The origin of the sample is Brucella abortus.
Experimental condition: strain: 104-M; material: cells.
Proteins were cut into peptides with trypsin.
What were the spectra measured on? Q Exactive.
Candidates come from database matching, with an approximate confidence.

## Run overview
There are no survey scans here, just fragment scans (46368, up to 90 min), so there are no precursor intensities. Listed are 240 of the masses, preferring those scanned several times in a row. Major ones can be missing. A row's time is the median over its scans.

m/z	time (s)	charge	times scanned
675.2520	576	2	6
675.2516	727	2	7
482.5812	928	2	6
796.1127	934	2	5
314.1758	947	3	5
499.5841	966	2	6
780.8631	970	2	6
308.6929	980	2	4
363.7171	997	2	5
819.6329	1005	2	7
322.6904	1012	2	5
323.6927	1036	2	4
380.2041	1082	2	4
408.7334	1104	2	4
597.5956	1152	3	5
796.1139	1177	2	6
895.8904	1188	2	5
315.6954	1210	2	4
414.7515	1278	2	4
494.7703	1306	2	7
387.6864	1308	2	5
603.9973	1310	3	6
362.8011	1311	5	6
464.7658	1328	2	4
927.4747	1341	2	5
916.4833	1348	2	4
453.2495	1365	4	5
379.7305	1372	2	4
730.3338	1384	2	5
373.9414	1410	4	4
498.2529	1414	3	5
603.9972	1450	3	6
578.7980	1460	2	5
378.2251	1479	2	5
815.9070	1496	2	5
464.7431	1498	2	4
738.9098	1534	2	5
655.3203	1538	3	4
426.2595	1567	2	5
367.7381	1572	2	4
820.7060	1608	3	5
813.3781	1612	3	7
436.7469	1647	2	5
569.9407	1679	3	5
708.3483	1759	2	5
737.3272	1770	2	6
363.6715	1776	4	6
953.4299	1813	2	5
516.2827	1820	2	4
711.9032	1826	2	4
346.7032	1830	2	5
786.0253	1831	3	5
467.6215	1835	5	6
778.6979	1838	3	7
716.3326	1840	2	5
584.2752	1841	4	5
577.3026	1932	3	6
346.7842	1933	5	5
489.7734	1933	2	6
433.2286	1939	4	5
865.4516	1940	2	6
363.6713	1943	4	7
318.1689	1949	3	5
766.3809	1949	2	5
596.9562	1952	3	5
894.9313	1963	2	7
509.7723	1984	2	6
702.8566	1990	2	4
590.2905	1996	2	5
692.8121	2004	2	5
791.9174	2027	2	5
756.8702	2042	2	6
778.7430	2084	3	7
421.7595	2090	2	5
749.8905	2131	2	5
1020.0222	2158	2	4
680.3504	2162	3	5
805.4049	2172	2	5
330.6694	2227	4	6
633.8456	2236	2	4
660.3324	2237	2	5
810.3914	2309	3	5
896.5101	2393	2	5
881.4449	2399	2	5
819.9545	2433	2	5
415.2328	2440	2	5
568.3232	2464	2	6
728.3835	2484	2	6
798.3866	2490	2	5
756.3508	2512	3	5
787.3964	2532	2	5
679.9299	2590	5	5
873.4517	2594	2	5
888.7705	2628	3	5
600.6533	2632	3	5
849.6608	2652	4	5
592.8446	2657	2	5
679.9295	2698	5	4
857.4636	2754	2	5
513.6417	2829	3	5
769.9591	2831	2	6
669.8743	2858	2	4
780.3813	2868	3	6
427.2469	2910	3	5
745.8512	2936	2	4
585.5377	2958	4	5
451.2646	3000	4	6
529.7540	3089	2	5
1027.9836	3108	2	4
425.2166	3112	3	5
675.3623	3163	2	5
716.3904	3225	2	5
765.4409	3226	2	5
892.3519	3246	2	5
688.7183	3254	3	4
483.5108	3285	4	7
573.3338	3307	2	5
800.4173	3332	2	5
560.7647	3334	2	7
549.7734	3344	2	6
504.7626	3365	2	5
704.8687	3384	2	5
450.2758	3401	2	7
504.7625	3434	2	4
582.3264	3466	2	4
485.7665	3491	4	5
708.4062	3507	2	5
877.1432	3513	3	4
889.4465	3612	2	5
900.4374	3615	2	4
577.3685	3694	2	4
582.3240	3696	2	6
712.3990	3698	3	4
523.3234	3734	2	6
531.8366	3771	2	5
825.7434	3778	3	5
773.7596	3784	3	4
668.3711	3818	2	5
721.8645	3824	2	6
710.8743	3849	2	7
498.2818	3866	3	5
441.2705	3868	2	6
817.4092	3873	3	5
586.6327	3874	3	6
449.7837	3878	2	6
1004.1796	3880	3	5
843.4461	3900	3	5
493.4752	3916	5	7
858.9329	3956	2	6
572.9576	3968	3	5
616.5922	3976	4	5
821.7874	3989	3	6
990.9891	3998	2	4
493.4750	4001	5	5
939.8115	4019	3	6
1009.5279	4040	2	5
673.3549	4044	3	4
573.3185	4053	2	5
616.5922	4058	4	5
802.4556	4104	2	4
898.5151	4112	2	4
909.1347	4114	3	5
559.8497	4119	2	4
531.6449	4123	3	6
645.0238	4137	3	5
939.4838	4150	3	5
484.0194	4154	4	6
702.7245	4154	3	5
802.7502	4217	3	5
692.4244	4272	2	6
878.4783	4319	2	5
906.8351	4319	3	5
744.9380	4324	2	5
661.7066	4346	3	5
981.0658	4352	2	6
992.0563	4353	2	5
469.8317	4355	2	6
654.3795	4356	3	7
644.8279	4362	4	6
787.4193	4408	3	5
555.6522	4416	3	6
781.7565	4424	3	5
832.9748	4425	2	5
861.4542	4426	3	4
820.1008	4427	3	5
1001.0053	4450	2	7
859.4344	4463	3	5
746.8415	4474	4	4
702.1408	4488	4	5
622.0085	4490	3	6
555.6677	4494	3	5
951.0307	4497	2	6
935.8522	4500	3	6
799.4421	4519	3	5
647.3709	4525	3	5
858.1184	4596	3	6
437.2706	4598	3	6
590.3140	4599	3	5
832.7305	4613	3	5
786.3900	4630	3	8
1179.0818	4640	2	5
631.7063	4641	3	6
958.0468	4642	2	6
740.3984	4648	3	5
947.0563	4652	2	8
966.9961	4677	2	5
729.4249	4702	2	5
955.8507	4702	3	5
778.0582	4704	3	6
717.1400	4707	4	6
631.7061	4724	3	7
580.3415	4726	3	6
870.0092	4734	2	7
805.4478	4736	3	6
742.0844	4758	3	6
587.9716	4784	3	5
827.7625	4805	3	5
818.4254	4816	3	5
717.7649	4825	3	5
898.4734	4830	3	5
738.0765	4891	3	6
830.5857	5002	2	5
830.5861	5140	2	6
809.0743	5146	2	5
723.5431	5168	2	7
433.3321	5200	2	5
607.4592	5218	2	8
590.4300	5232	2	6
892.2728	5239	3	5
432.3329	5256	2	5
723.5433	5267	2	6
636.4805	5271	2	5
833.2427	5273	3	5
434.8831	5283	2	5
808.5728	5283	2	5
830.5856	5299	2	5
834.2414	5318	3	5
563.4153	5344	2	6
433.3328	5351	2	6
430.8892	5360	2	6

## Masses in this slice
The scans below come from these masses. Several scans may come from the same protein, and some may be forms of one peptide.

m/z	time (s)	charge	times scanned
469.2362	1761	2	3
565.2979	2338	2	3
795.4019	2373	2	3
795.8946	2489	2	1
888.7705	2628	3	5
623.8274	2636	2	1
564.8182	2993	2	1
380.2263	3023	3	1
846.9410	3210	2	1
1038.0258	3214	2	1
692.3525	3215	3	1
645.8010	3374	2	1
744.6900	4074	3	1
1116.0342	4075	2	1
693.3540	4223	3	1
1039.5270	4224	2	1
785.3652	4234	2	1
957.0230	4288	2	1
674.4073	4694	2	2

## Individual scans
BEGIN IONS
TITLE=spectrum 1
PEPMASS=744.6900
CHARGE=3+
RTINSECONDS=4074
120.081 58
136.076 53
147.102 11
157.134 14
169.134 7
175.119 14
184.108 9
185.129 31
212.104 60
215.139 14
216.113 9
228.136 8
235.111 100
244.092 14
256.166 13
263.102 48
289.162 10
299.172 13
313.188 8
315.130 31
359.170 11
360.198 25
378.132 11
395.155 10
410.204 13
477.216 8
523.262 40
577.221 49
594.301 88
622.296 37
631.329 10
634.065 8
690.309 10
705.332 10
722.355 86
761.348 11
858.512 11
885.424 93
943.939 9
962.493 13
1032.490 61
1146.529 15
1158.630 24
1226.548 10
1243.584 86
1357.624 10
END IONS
Labelled peaks: y1 at 175.119 | y2 at 289.162 | y3 at 360.198 | y4 at 523.262 | y5 at 594.301 | y6 at 722.355 | y7 at 885.424 | y8 at 1032.490 | y9 at 1146.529 | y10 at 1243.584 | y10^2 at 622.296 | y11 at 1357.624 | b2 at 263.102 | b3 at 378.132 | b5 at 577.221 | b6 at 690.309 | b7 at 761.348 | y6-NH3 at 705.332 | y10-NH3 at 1226.548 | a2 at 235.111 | int AI-CO at 157.134 | int NP-CO at 184.108 | int AI at 185.129 | int NP at 212.104 | int LN at 228.136 | int DQ at 244.092 | int AIA at 256.166 | int ALN at 299.172 | int QAI at 313.188 | int DQA at 315.130 | int PNF at 359.170 | F immonium at 120.081 | Y immonium at 136.076
Putative peptide: DFDQAIALNPNFYQAYANR isolated at M+1
Conf.: 98%
From: TPR domain protein (BruAb2_0269, Q579I1)

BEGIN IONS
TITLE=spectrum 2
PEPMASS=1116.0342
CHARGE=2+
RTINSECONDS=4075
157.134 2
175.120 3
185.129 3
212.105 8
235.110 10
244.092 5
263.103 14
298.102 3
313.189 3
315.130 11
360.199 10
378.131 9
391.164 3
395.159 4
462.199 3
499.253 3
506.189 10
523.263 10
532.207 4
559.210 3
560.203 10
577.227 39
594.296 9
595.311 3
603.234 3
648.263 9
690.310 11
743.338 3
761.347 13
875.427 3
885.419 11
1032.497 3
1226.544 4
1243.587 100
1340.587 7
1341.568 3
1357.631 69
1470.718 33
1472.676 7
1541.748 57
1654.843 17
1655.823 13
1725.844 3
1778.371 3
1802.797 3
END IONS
Labelled peaks: y1 at 175.120 | y3 at 360.199 | y4 at 523.263 | y5 at 594.296 | y7 at 885.419 | y8 at 1032.497 | y10 at 1243.587 | y11 at 1357.631 | y12 at 1470.718 | y13 at 1541.748 | y14 at 1654.843 | b2 at 263.103 | b3 at 378.131 | b4 at 506.189 | b5 at 577.227 | b6 at 690.310 | b7 at 761.347 | b5-H2O at 559.210 | b5-NH3 at 560.203 | b7-H2O at 743.338 | a2 at 235.110 | int AI-CO at 157.134 | int AI at 185.129 | int NP at 212.105 | int DQ at 244.092 | int QAI at 313.189 | int DQA at 315.130 | int FDQ at 391.164 | int FDQA at 462.199
Putative peptide: DFDQAIALNPNFYQAYANR
Conf.: 99%
From: TPR domain protein (BruAb2_0269, Q579I1)

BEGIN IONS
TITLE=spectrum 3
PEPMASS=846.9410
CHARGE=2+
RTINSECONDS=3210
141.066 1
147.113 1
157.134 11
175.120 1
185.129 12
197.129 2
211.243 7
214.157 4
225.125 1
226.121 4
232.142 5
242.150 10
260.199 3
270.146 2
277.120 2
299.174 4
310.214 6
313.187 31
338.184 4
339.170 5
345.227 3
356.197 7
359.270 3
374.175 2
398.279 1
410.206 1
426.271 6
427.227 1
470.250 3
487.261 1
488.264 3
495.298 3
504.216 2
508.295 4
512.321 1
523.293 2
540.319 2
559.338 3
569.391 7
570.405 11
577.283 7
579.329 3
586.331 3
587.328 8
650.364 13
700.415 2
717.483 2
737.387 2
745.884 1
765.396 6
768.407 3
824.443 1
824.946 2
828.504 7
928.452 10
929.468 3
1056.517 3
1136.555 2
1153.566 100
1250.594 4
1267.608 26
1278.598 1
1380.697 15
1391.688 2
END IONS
Labelled peaks: y1 at 175.120 | y2 at 232.142 | y3 at 345.227 | y4 at 508.295 | y5 at 579.329 | y6 at 650.364 | y7 at 765.396 | y8 at 928.452 | y9 at 1056.517 | y10 at 1153.566 | y10^2 at 577.283 | y11 at 1267.608 | y12 at 1380.697 | b2 at 185.129 | b3 at 313.187 | b4 at 426.271 | b5 at 540.319 | y10-NH3 at 1136.555 | y11-NH3 at 1250.594 | y13-H2O^2 at 745.884 | b5-NH3 at 523.293 | a2 at 157.134 | a4 at 398.279 | a5 at 512.321 | int IQ-CO at 214.157 | int PQ at 226.121 | int IQ at 242.150 | int QLN at 356.197
Putative peptide: AIQLNPQYDAAYIGR
Conf.: 99%
From: TPR domain protein (BruAb2_0269, Q579I1)

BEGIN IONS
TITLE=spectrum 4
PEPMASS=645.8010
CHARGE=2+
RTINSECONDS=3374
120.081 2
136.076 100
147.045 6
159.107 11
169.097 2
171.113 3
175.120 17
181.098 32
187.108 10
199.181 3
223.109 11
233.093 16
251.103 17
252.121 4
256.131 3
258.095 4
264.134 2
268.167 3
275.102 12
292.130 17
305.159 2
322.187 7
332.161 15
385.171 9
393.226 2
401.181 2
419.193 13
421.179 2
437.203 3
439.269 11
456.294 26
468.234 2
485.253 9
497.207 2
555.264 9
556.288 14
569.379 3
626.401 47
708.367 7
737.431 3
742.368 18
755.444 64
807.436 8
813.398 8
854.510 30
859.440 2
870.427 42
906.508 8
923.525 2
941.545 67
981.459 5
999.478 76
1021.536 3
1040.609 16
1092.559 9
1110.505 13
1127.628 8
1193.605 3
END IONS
Labelled peaks: y1 at 175.120 | y2 at 322.187 | y3 at 485.253 | y4 at 556.288 | y5 at 742.368 | y6 at 813.398 | y7 at 870.427 | y8 at 999.478 | b2 at 292.130 | b3 at 421.179 | y2-NH3 at 305.159 | y8-H2O at 981.459 | y9-NH3 at 1110.505 | y9-H2O^2 at 555.264 | b2-NH3 at 275.102 | a2 at 264.134 | F immonium at 120.081 | Y immonium at 136.076
Putative peptide: YQEGAWAYFR
Conf.: 99%
From: Transcriptional regulator, ArsR family (BruAb1_1446, Q57C58)
Probably co-isolated: YSVSVEGLPALR/2 at m/z 645.86, with b2 at 251.103 | b4 at 437.203 | y4 at 456.294 | y5 at 569.379 | y6 at 626.401 | y7 at 755.444 | y8 at 854.510 | y9 at 941.545 | y10 at 1040.609

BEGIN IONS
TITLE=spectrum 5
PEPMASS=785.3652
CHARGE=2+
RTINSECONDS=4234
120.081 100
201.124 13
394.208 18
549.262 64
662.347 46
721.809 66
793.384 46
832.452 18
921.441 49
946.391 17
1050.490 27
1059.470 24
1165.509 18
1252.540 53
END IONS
Labelled peaks: y4 at 549.262 | y5 at 662.347 | y6 at 793.384 | y7 at 921.441 | y8 at 1050.490 | y9 at 1165.509 | y10 at 1252.540 | F immonium at 120.081
Putative peptide: LGFSDEQMLGWMR
Conf.: 99%
From: Transcriptional regulator, ArsR family (BruAb1_1446, Q57C58)

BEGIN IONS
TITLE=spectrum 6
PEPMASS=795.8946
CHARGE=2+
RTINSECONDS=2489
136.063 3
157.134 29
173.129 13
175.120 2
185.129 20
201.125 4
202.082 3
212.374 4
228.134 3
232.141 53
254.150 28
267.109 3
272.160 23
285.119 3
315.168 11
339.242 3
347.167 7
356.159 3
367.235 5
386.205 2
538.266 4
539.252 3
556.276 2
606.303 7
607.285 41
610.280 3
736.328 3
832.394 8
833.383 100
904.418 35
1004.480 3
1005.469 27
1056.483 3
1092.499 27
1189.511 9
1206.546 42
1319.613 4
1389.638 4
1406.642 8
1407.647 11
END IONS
Labelled peaks: y1 at 175.120 | y2 at 232.141 | y3 at 347.167 | y5 at 607.285 | y6 at 736.328 | y7 at 833.383 | y8 at 904.418 | y9 at 1005.469 | y10 at 1092.499 | y11 at 1206.546 | y12 at 1319.613 | b2 at 185.129 | b3 at 272.160 | y11-NH3 at 1189.511 | y13-NH3 at 1389.638 | b3-H2O at 254.150 | b4-H2O at 367.235 | a2 at 157.134 | int IS-CO at 173.129 | int IS at 201.125 | int NS at 202.082 | int LN at 228.134 | int SLN at 315.168
Putative peptide: AISLNSTAPEPYN(deam)GR
Conf.: 99%
From: TPR domain protein (BruAb2_0269, Q579I1)

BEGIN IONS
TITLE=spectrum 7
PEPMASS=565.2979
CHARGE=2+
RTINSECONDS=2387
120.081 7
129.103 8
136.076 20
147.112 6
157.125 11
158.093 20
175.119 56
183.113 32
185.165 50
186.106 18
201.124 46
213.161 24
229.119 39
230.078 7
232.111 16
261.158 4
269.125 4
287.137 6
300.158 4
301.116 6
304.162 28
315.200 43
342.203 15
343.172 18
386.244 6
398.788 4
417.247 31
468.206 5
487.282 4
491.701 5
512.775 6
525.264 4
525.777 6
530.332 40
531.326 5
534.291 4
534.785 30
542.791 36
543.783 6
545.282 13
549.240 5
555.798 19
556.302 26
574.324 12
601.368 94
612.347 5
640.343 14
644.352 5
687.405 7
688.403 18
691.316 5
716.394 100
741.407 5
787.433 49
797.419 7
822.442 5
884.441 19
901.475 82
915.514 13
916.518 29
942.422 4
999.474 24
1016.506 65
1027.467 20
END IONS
Labelled peaks: y1 at 175.119 | y2 at 304.162 | y3 at 417.247 | y4 at 530.332 | y5 at 601.368 | y6 at 716.394 | y7 at 787.433 | y8 at 901.475 | y9 at 1016.506 | b2 at 229.119 | y1-NH3 at 158.093 | y2-NH3 at 287.137 | y9-NH3 at 999.474 | a2 at 201.124 | int DN at 230.078 | int DAL at 300.158 | int DNA at 301.116
Putative peptide: LDNADALIER
Conf.: 99%
From: Transcriptional regulator, ArsR family (BruAb1_1446, Q57C58)
Probably co-isolated: LVEVLSTAPAK/2 at m/z 564.34, with y1 at 147.112 | b2 at 213.161 | b3 at 342.203 | y4 at 386.244 | y6 at 574.324 | y7 at 687.405 | y9 at 915.514

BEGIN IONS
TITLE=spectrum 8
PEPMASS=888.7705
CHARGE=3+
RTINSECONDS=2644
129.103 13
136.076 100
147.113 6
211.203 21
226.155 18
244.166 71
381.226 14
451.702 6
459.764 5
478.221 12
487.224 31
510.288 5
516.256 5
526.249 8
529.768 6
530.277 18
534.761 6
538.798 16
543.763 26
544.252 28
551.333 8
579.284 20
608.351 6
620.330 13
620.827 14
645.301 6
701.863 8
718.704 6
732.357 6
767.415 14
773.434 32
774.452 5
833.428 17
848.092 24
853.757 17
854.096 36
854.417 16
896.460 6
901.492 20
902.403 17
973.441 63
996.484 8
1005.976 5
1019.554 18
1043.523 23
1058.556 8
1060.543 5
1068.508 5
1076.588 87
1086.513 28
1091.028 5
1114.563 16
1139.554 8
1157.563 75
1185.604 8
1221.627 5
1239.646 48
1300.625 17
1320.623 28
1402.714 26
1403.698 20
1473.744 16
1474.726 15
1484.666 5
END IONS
Labelled peaks: none
Putative peptide: not identified

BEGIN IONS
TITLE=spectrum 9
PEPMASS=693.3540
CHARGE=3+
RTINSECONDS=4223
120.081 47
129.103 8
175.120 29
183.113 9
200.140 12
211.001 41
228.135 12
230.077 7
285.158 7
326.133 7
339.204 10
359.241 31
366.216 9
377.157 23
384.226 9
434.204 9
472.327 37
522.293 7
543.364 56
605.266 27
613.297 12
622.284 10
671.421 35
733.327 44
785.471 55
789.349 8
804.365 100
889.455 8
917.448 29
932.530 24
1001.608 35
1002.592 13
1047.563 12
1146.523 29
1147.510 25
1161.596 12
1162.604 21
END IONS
Labelled peaks: y1 at 175.120 | y3 at 359.241 | y4 at 472.327 | y5 at 543.364 | y6 at 671.421 | y7 at 785.471 | y8 at 932.530 | y9 at 1047.563 | y10 at 1161.596 | b4 at 377.157 | b6 at 605.266 | b7 at 733.327 | b8 at 804.365 | b9 at 917.448 | b11 at 1146.523 | a9 at 889.455 | int LN-CO at 200.140 | int LN at 228.135 | int ND at 230.077 | int QAIA at 384.226 | F immonium at 120.081
Putative peptide: (pyro)-QAGHLDQALNDFNQAIALR
Conf.: 99%
From: TPR domain protein (BruAb2_0269, Q579I1)

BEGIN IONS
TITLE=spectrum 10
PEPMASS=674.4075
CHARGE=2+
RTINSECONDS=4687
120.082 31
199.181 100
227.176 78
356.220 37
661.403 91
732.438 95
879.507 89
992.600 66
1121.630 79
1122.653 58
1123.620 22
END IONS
Labelled peaks: y5 at 661.403 | y6 at 732.438 | y7 at 879.507 | y8 at 992.600 | y9 at 1121.630 | b2 at 227.176 | b3 at 356.220 | a2 at 199.181 | F immonium at 120.082
Putative peptide: LLELFAPLYLR
Conf.: 99%
From: Transcriptional regulator, ArsR family (BruAb1_1446, Q57C58)

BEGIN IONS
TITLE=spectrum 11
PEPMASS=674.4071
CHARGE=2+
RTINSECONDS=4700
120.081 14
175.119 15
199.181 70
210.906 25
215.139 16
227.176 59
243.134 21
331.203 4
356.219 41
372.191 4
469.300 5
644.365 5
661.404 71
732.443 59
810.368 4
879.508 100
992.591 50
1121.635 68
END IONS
The same precursor as scan 10 and at about the same time. Recurring here: that scan's b2, b3, y5, y6, y7, y8 and y9.
Labelled peaks: y1 at 175.119 | y5 at 661.404 | y5^2 at 331.203 | y6 at 732.443 | y7 at 879.508 | y8 at 992.591 | y9 at 1121.635 | b2 at 227.176 | b3 at 356.219 | b4 at 469.300 | a2 at 199.181 | int LE-CO at 215.139 | int LE at 243.134 | F immonium at 120.081
Putative peptide: LLELFAPLYLR
Conf.: 99%
From: Transcriptional regulator, ArsR family (BruAb1_1446, Q57C58)

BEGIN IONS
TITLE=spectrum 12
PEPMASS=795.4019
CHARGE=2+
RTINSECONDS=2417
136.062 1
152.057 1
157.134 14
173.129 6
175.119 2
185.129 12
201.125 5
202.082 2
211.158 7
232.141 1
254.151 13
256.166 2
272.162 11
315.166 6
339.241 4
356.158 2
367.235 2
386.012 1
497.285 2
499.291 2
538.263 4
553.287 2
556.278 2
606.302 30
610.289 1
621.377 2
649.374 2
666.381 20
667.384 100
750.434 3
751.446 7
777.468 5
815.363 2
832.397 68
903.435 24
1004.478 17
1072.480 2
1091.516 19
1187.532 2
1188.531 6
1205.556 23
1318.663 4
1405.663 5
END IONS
Compared with scan 6, the neutral mass is about 0.99 Da lighter. Recurring here: that scan's b2, b3, y1 and y2. Moved by the same mass: that scan's y5 to 606.302, y7 to 832.397, y8 to 903.435, y9 to 1004.478, y10 to 1091.516.
Labelled peaks: y1 at 175.119 | y2 at 232.141 | y5 at 606.302 | y7 at 832.397 | y8 at 903.435 | y9 at 1004.478 | y10 at 1091.516 | y11 at 1205.556 | y13 at 1405.663 | b2 at 185.129 | b3 at 272.162 | b5 at 499.291 | y7-NH3 at 815.363 | y11-NH3 at 1188.531 | b3-H2O at 254.151 | b4-H2O at 367.235 | a2 at 157.134 | int IS-CO at 173.129 | int IS at 201.125 | int NS at 202.082 | int SLN at 315.166
Putative peptide: AISLNSTAPEPYNGR
Conf.: 99%
From: TPR domain protein (BruAb2_0269, Q579I1)

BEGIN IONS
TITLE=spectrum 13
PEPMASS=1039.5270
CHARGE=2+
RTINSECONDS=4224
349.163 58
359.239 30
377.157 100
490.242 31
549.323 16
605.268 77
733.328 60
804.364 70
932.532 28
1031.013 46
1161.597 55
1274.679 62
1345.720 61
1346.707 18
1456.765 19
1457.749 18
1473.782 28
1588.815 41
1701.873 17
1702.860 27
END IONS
The same neutral mass as scan 9, at another charge and at about the same time. Recurring here: scan 9's b4, b6, b7, b8, y3, y8 and y10.
Labelled peaks: y3 at 359.239 | y8 at 932.532 | y10 at 1161.597 | y11 at 1274.679 | y12 at 1345.720 | y13 at 1473.782 | y14 at 1588.815 | y15 at 1701.873 | b4 at 377.157 | b5 at 490.242 | b6 at 605.268 | b7 at 733.328 | b8 at 804.364 | y13-NH3 at 1456.765 | a4 at 349.163 | prec-NH3^2 at 1031.013
Putative peptide: (pyro)-QAGHLDQALNDFNQAIALR
Conf.: 90%
From: TPR domain protein (BruAb2_0269, Q579I1)

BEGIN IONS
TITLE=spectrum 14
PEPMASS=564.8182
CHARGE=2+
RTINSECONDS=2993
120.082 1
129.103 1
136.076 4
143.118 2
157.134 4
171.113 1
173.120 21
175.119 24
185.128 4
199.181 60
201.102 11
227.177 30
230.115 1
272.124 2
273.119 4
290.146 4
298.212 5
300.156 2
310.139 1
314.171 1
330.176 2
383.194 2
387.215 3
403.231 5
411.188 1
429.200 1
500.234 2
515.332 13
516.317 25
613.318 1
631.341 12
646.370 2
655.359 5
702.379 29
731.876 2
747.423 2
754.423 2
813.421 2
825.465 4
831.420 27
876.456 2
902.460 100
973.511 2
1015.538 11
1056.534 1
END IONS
Labelled peaks: y1 at 175.119 | y2 at 290.146 | y3 at 403.231 | y4 at 516.317 | y5 at 631.341 | y6 at 702.379 | y7 at 831.420 | y8 at 902.460 | y9 at 1015.538 | b2 at 227.177 | b3 at 298.212 | b6 at 613.318 | y2-NH3 at 273.119 | a2 at 199.181 | int LA-CO at 157.134 | int LA at 185.128 | int AEA at 272.124 | int ADL at 300.156 | int LAE at 314.171 | int EADL at 429.200
Putative peptide: LLAEADLIDR
Conf.: 99%
From: Transcriptional regulator, ArsR family (BruAb1_1446, Q57C58)

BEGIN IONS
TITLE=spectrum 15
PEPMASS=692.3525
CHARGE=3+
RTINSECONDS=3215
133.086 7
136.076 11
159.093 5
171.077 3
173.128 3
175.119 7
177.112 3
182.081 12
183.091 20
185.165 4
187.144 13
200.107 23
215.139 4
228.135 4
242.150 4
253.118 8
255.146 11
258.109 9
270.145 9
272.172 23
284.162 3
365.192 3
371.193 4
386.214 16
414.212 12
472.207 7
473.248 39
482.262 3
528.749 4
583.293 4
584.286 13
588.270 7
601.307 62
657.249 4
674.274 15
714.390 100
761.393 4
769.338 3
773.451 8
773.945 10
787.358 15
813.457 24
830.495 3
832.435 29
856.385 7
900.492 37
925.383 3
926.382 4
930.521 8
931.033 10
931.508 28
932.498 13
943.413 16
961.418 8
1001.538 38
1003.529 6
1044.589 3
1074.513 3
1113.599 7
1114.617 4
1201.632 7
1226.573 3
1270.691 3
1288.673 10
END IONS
Labelled peaks: y1 at 175.119 | y2 at 272.172 | y3 at 386.214 | y4 at 473.248 | y5 at 601.307 | y6 at 714.390 | y7 at 813.457 | y8 at 900.492 | y9 at 1001.538 | y10 at 1114.617 | y12 at 1288.673 | b2 at 200.107 | b7 at 674.274 | b8 at 787.358 | b10 at 961.418 | b11 at 1074.513 | y2-NH3 at 255.146 | y5-H2O at 583.293 | y5-NH3 at 584.286 | y12-H2O at 1270.691 | b7-NH3 at 657.249 | b8-H2O at 769.338 | b9-H2O at 856.385 | b10-H2O at 943.413 | int LT-CO at 187.144 | int LT at 215.139 | int NI at 228.135 | int IQ at 242.150
Putative peptide: AQGSSENISSLTSVIQSNPR
Conf.: 99%
From: TPR domain protein (BruAb2_0269, Q579I1)

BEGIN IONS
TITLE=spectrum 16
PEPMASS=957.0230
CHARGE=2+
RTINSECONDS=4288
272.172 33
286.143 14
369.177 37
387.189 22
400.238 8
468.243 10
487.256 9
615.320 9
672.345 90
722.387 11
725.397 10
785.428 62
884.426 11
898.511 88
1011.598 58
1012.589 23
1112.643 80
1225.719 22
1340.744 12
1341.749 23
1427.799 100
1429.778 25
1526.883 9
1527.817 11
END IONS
Labelled peaks: y2 at 272.172 | y3 at 400.238 | y4 at 487.256 | y5 at 615.320 | y6 at 672.345 | y7 at 785.428 | y8 at 898.511 | y9 at 1011.598 | y10 at 1112.643 | y11 at 1225.719 | y12 at 1340.744 | y13 at 1427.799 | y14 at 1526.883 | b3 at 286.143 | b4 at 387.189 | b4-H2O at 369.177 | b5-H2O at 468.243 | b9-H2O at 884.426
Putative peptide: GDLTVSDLTIILGQSQPR
Conf.: 99%
From: Transcriptional regulator, ArsR family (BruAb1_1446, Q57C58)

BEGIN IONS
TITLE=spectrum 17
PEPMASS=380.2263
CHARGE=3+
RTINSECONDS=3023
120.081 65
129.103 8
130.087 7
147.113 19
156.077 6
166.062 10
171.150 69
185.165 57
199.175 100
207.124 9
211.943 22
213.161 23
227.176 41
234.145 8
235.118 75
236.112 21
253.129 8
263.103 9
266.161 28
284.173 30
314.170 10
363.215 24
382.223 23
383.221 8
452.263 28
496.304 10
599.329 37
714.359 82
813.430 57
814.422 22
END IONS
Labelled peaks: y1 at 147.113 | y2 at 284.173 | y4 at 452.263 | y5 at 599.329 | y6 at 714.359 | y7 at 813.430 | b2 at 227.176 | y1-H2O at 129.103 | y1-NH3 at 130.087 | y2-H2O at 266.161 | y3-H2O at 363.215 | int VVD at 314.170 | F immonium at 120.081
Putative peptide: LLVVDFAPHK
Conf.: 99%
From: Transcriptional regulator, ArsR family (BruAb1_1446, Q57C58)

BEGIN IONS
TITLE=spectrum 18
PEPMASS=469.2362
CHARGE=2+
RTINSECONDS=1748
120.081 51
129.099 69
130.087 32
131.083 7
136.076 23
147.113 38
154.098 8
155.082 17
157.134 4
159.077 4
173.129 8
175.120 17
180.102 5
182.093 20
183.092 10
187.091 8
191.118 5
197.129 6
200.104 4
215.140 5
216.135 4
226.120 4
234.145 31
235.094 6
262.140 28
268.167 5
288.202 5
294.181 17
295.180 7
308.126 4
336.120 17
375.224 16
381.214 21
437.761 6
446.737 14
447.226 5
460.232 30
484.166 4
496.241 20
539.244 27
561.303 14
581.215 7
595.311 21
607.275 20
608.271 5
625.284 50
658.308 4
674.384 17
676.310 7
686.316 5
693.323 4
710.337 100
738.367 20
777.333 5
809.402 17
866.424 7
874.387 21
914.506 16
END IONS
Labelled peaks: y1 at 147.113 | y2 at 234.145 | y3 at 381.214 | y4 at 496.241 | y5 at 625.284 | y6 at 738.367 | y7 at 809.402 | b2 at 200.104 | y1-NH3 at 130.087 | y2-H2O at 216.135 | y5-H2O at 607.275 | b2-H2O at 182.093 | b3-H2O at 295.180 | b5-H2O at 539.244 | b6-H2O at 686.316 | prec-H2O^2 at 460.232 | F immonium at 120.081
Putative peptide: QAIEDFSK
Conf.: 99%
From: TPR domain protein (BruAb2_0269, Q579I1)

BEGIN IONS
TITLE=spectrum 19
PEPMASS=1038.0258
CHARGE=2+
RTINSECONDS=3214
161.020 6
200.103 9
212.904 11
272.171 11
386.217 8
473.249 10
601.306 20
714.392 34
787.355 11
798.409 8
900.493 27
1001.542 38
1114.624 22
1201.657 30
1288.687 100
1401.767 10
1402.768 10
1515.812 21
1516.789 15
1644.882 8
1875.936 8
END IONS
The same neutral mass as scan 15, at another charge and at about the same time. Shared peaks include scan 15's y3, y4, y5, y6, y8, y9, y10 and y12.
Labelled peaks: y2 at 272.171 | y3 at 386.217 | y4 at 473.249 | y5 at 601.306 | y6 at 714.392 | y8 at 900.493 | y9 at 1001.542 | y10 at 1114.624 | y11 at 1201.657 | y12 at 1288.687 | y13 at 1401.767 | y14 at 1515.812 | y15 at 1644.882 | y18 at 1875.936 | b2 at 200.103 | b8 at 787.355 | y13+i at 1402.768
Putative peptide: AQGSSENISSLTSVIQSNPR
Conf.: 99%
From: TPR domain protein (BruAb2_0269, Q579I1)

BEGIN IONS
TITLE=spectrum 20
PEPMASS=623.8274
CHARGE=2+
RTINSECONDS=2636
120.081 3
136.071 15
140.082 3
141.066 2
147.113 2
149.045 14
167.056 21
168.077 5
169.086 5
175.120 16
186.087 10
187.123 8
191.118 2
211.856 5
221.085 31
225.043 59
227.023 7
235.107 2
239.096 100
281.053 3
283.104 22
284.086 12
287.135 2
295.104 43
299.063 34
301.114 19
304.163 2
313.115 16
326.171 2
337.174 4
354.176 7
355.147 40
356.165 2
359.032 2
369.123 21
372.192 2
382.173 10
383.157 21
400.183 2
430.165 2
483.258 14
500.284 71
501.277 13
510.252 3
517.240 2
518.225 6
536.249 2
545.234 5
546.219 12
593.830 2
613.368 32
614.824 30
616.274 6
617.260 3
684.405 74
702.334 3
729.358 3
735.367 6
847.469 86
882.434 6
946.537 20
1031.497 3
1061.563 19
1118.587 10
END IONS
Labelled peaks: y1 at 175.120 | y2 at 304.163 | y4 at 500.284 | y5 at 613.368 | y6 at 684.405 | y7 at 847.469 | y8 at 946.537 | y9 at 1061.563 | y10 at 1118.587 | b2 at 186.087 | b3 at 301.114 | b4 at 400.183 | y2-NH3 at 287.135 | y4-NH3 at 483.258 | b2-H2O at 168.077 | b3-H2O at 283.104 | b3-NH3 at 284.086 | b4-H2O at 382.173 | b4-NH3 at 383.157 | b5-H2O at 545.234 | b5-NH3 at 546.219 | b6-H2O at 616.274 | b6-NH3 at 617.260 | b7-H2O at 729.358 | prec-H2O^2 at 614.824 | int YA at 235.107 | int PVE at 326.171
Putative peptide: QGDVYALPVER
Conf.: 99%
From: Transcriptional regulator, ArsR family (BruAb1_1446, Q57C58)

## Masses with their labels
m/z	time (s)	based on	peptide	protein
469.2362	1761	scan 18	QAIEDFSK	TPR domain protein (Q579I1)
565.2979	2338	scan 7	LDNADALIER	Transcriptional regulator, ArsR family (Q57C58)
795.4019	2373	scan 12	AISLNSTAPEPYNGR	TPR domain protein (Q579I1)
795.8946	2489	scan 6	AISLNSTAPEPYN(deam)GR	TPR domain protein (Q579I1)
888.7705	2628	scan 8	unassigned	-
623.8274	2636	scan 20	QGDVYALPVER	Transcriptional regulator, ArsR family (Q57C58)
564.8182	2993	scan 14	LLAEADLIDR	Transcriptional regulator, ArsR family (Q57C58)
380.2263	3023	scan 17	LLVVDFAPHK	Transcriptional regulator, ArsR family (Q57C58)
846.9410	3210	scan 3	AIQLNPQYDAAYIGR	TPR domain protein (Q579I1)
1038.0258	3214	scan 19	AQGSSENISSLTSVIQSNPR	TPR domain protein (Q579I1)
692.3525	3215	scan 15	AQGSSENISSLTSVIQSNPR	TPR domain protein (Q579I1)
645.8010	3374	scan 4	YQEGAWAYFR	Transcriptional regulator, ArsR family (Q57C58)
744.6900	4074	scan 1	DFDQAIALNPNFYQAYANR isolated at M+1	TPR domain protein (Q579I1)
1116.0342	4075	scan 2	DFDQAIALNPNFYQAYANR	TPR domain protein (Q579I1)
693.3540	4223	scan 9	(pyro)-QAGHLDQALNDFNQAIALR	TPR domain protein (Q579I1)
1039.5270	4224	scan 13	(pyro)-QAGHLDQALNDFNQAIALR	TPR domain protein (Q579I1)
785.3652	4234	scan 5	LGFSDEQMLGWMR	Transcriptional regulator, ArsR family (Q57C58)
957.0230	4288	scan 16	GDLTVSDLTIILGQSQPR	Transcriptional regulator, ArsR family (Q57C58)
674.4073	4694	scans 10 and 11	LLELFAPLYLR	Transcriptional regulator, ArsR family (Q57C58)

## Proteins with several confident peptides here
- Scans 1, 2, 3, 6, 9, 12, 13, 15, 18 and 19: 6 peptides of TPR domain protein (BruAb2_0269, Q579I1). These scans cover residues 59-78, 102-120, 140-154, 160-178 and 200-222 of its 295 residues.
- Scans 4, 5, 7, 10, 11, 14, 16, 17 and 20: 8 peptides of Transcriptional regulator, ArsR family (BruAb1_1446, Q57C58). These scans cover residues 33-50, 57-76, 94-103, 169-179, 209-219, 254-263 and 276-288 of its 341 residues.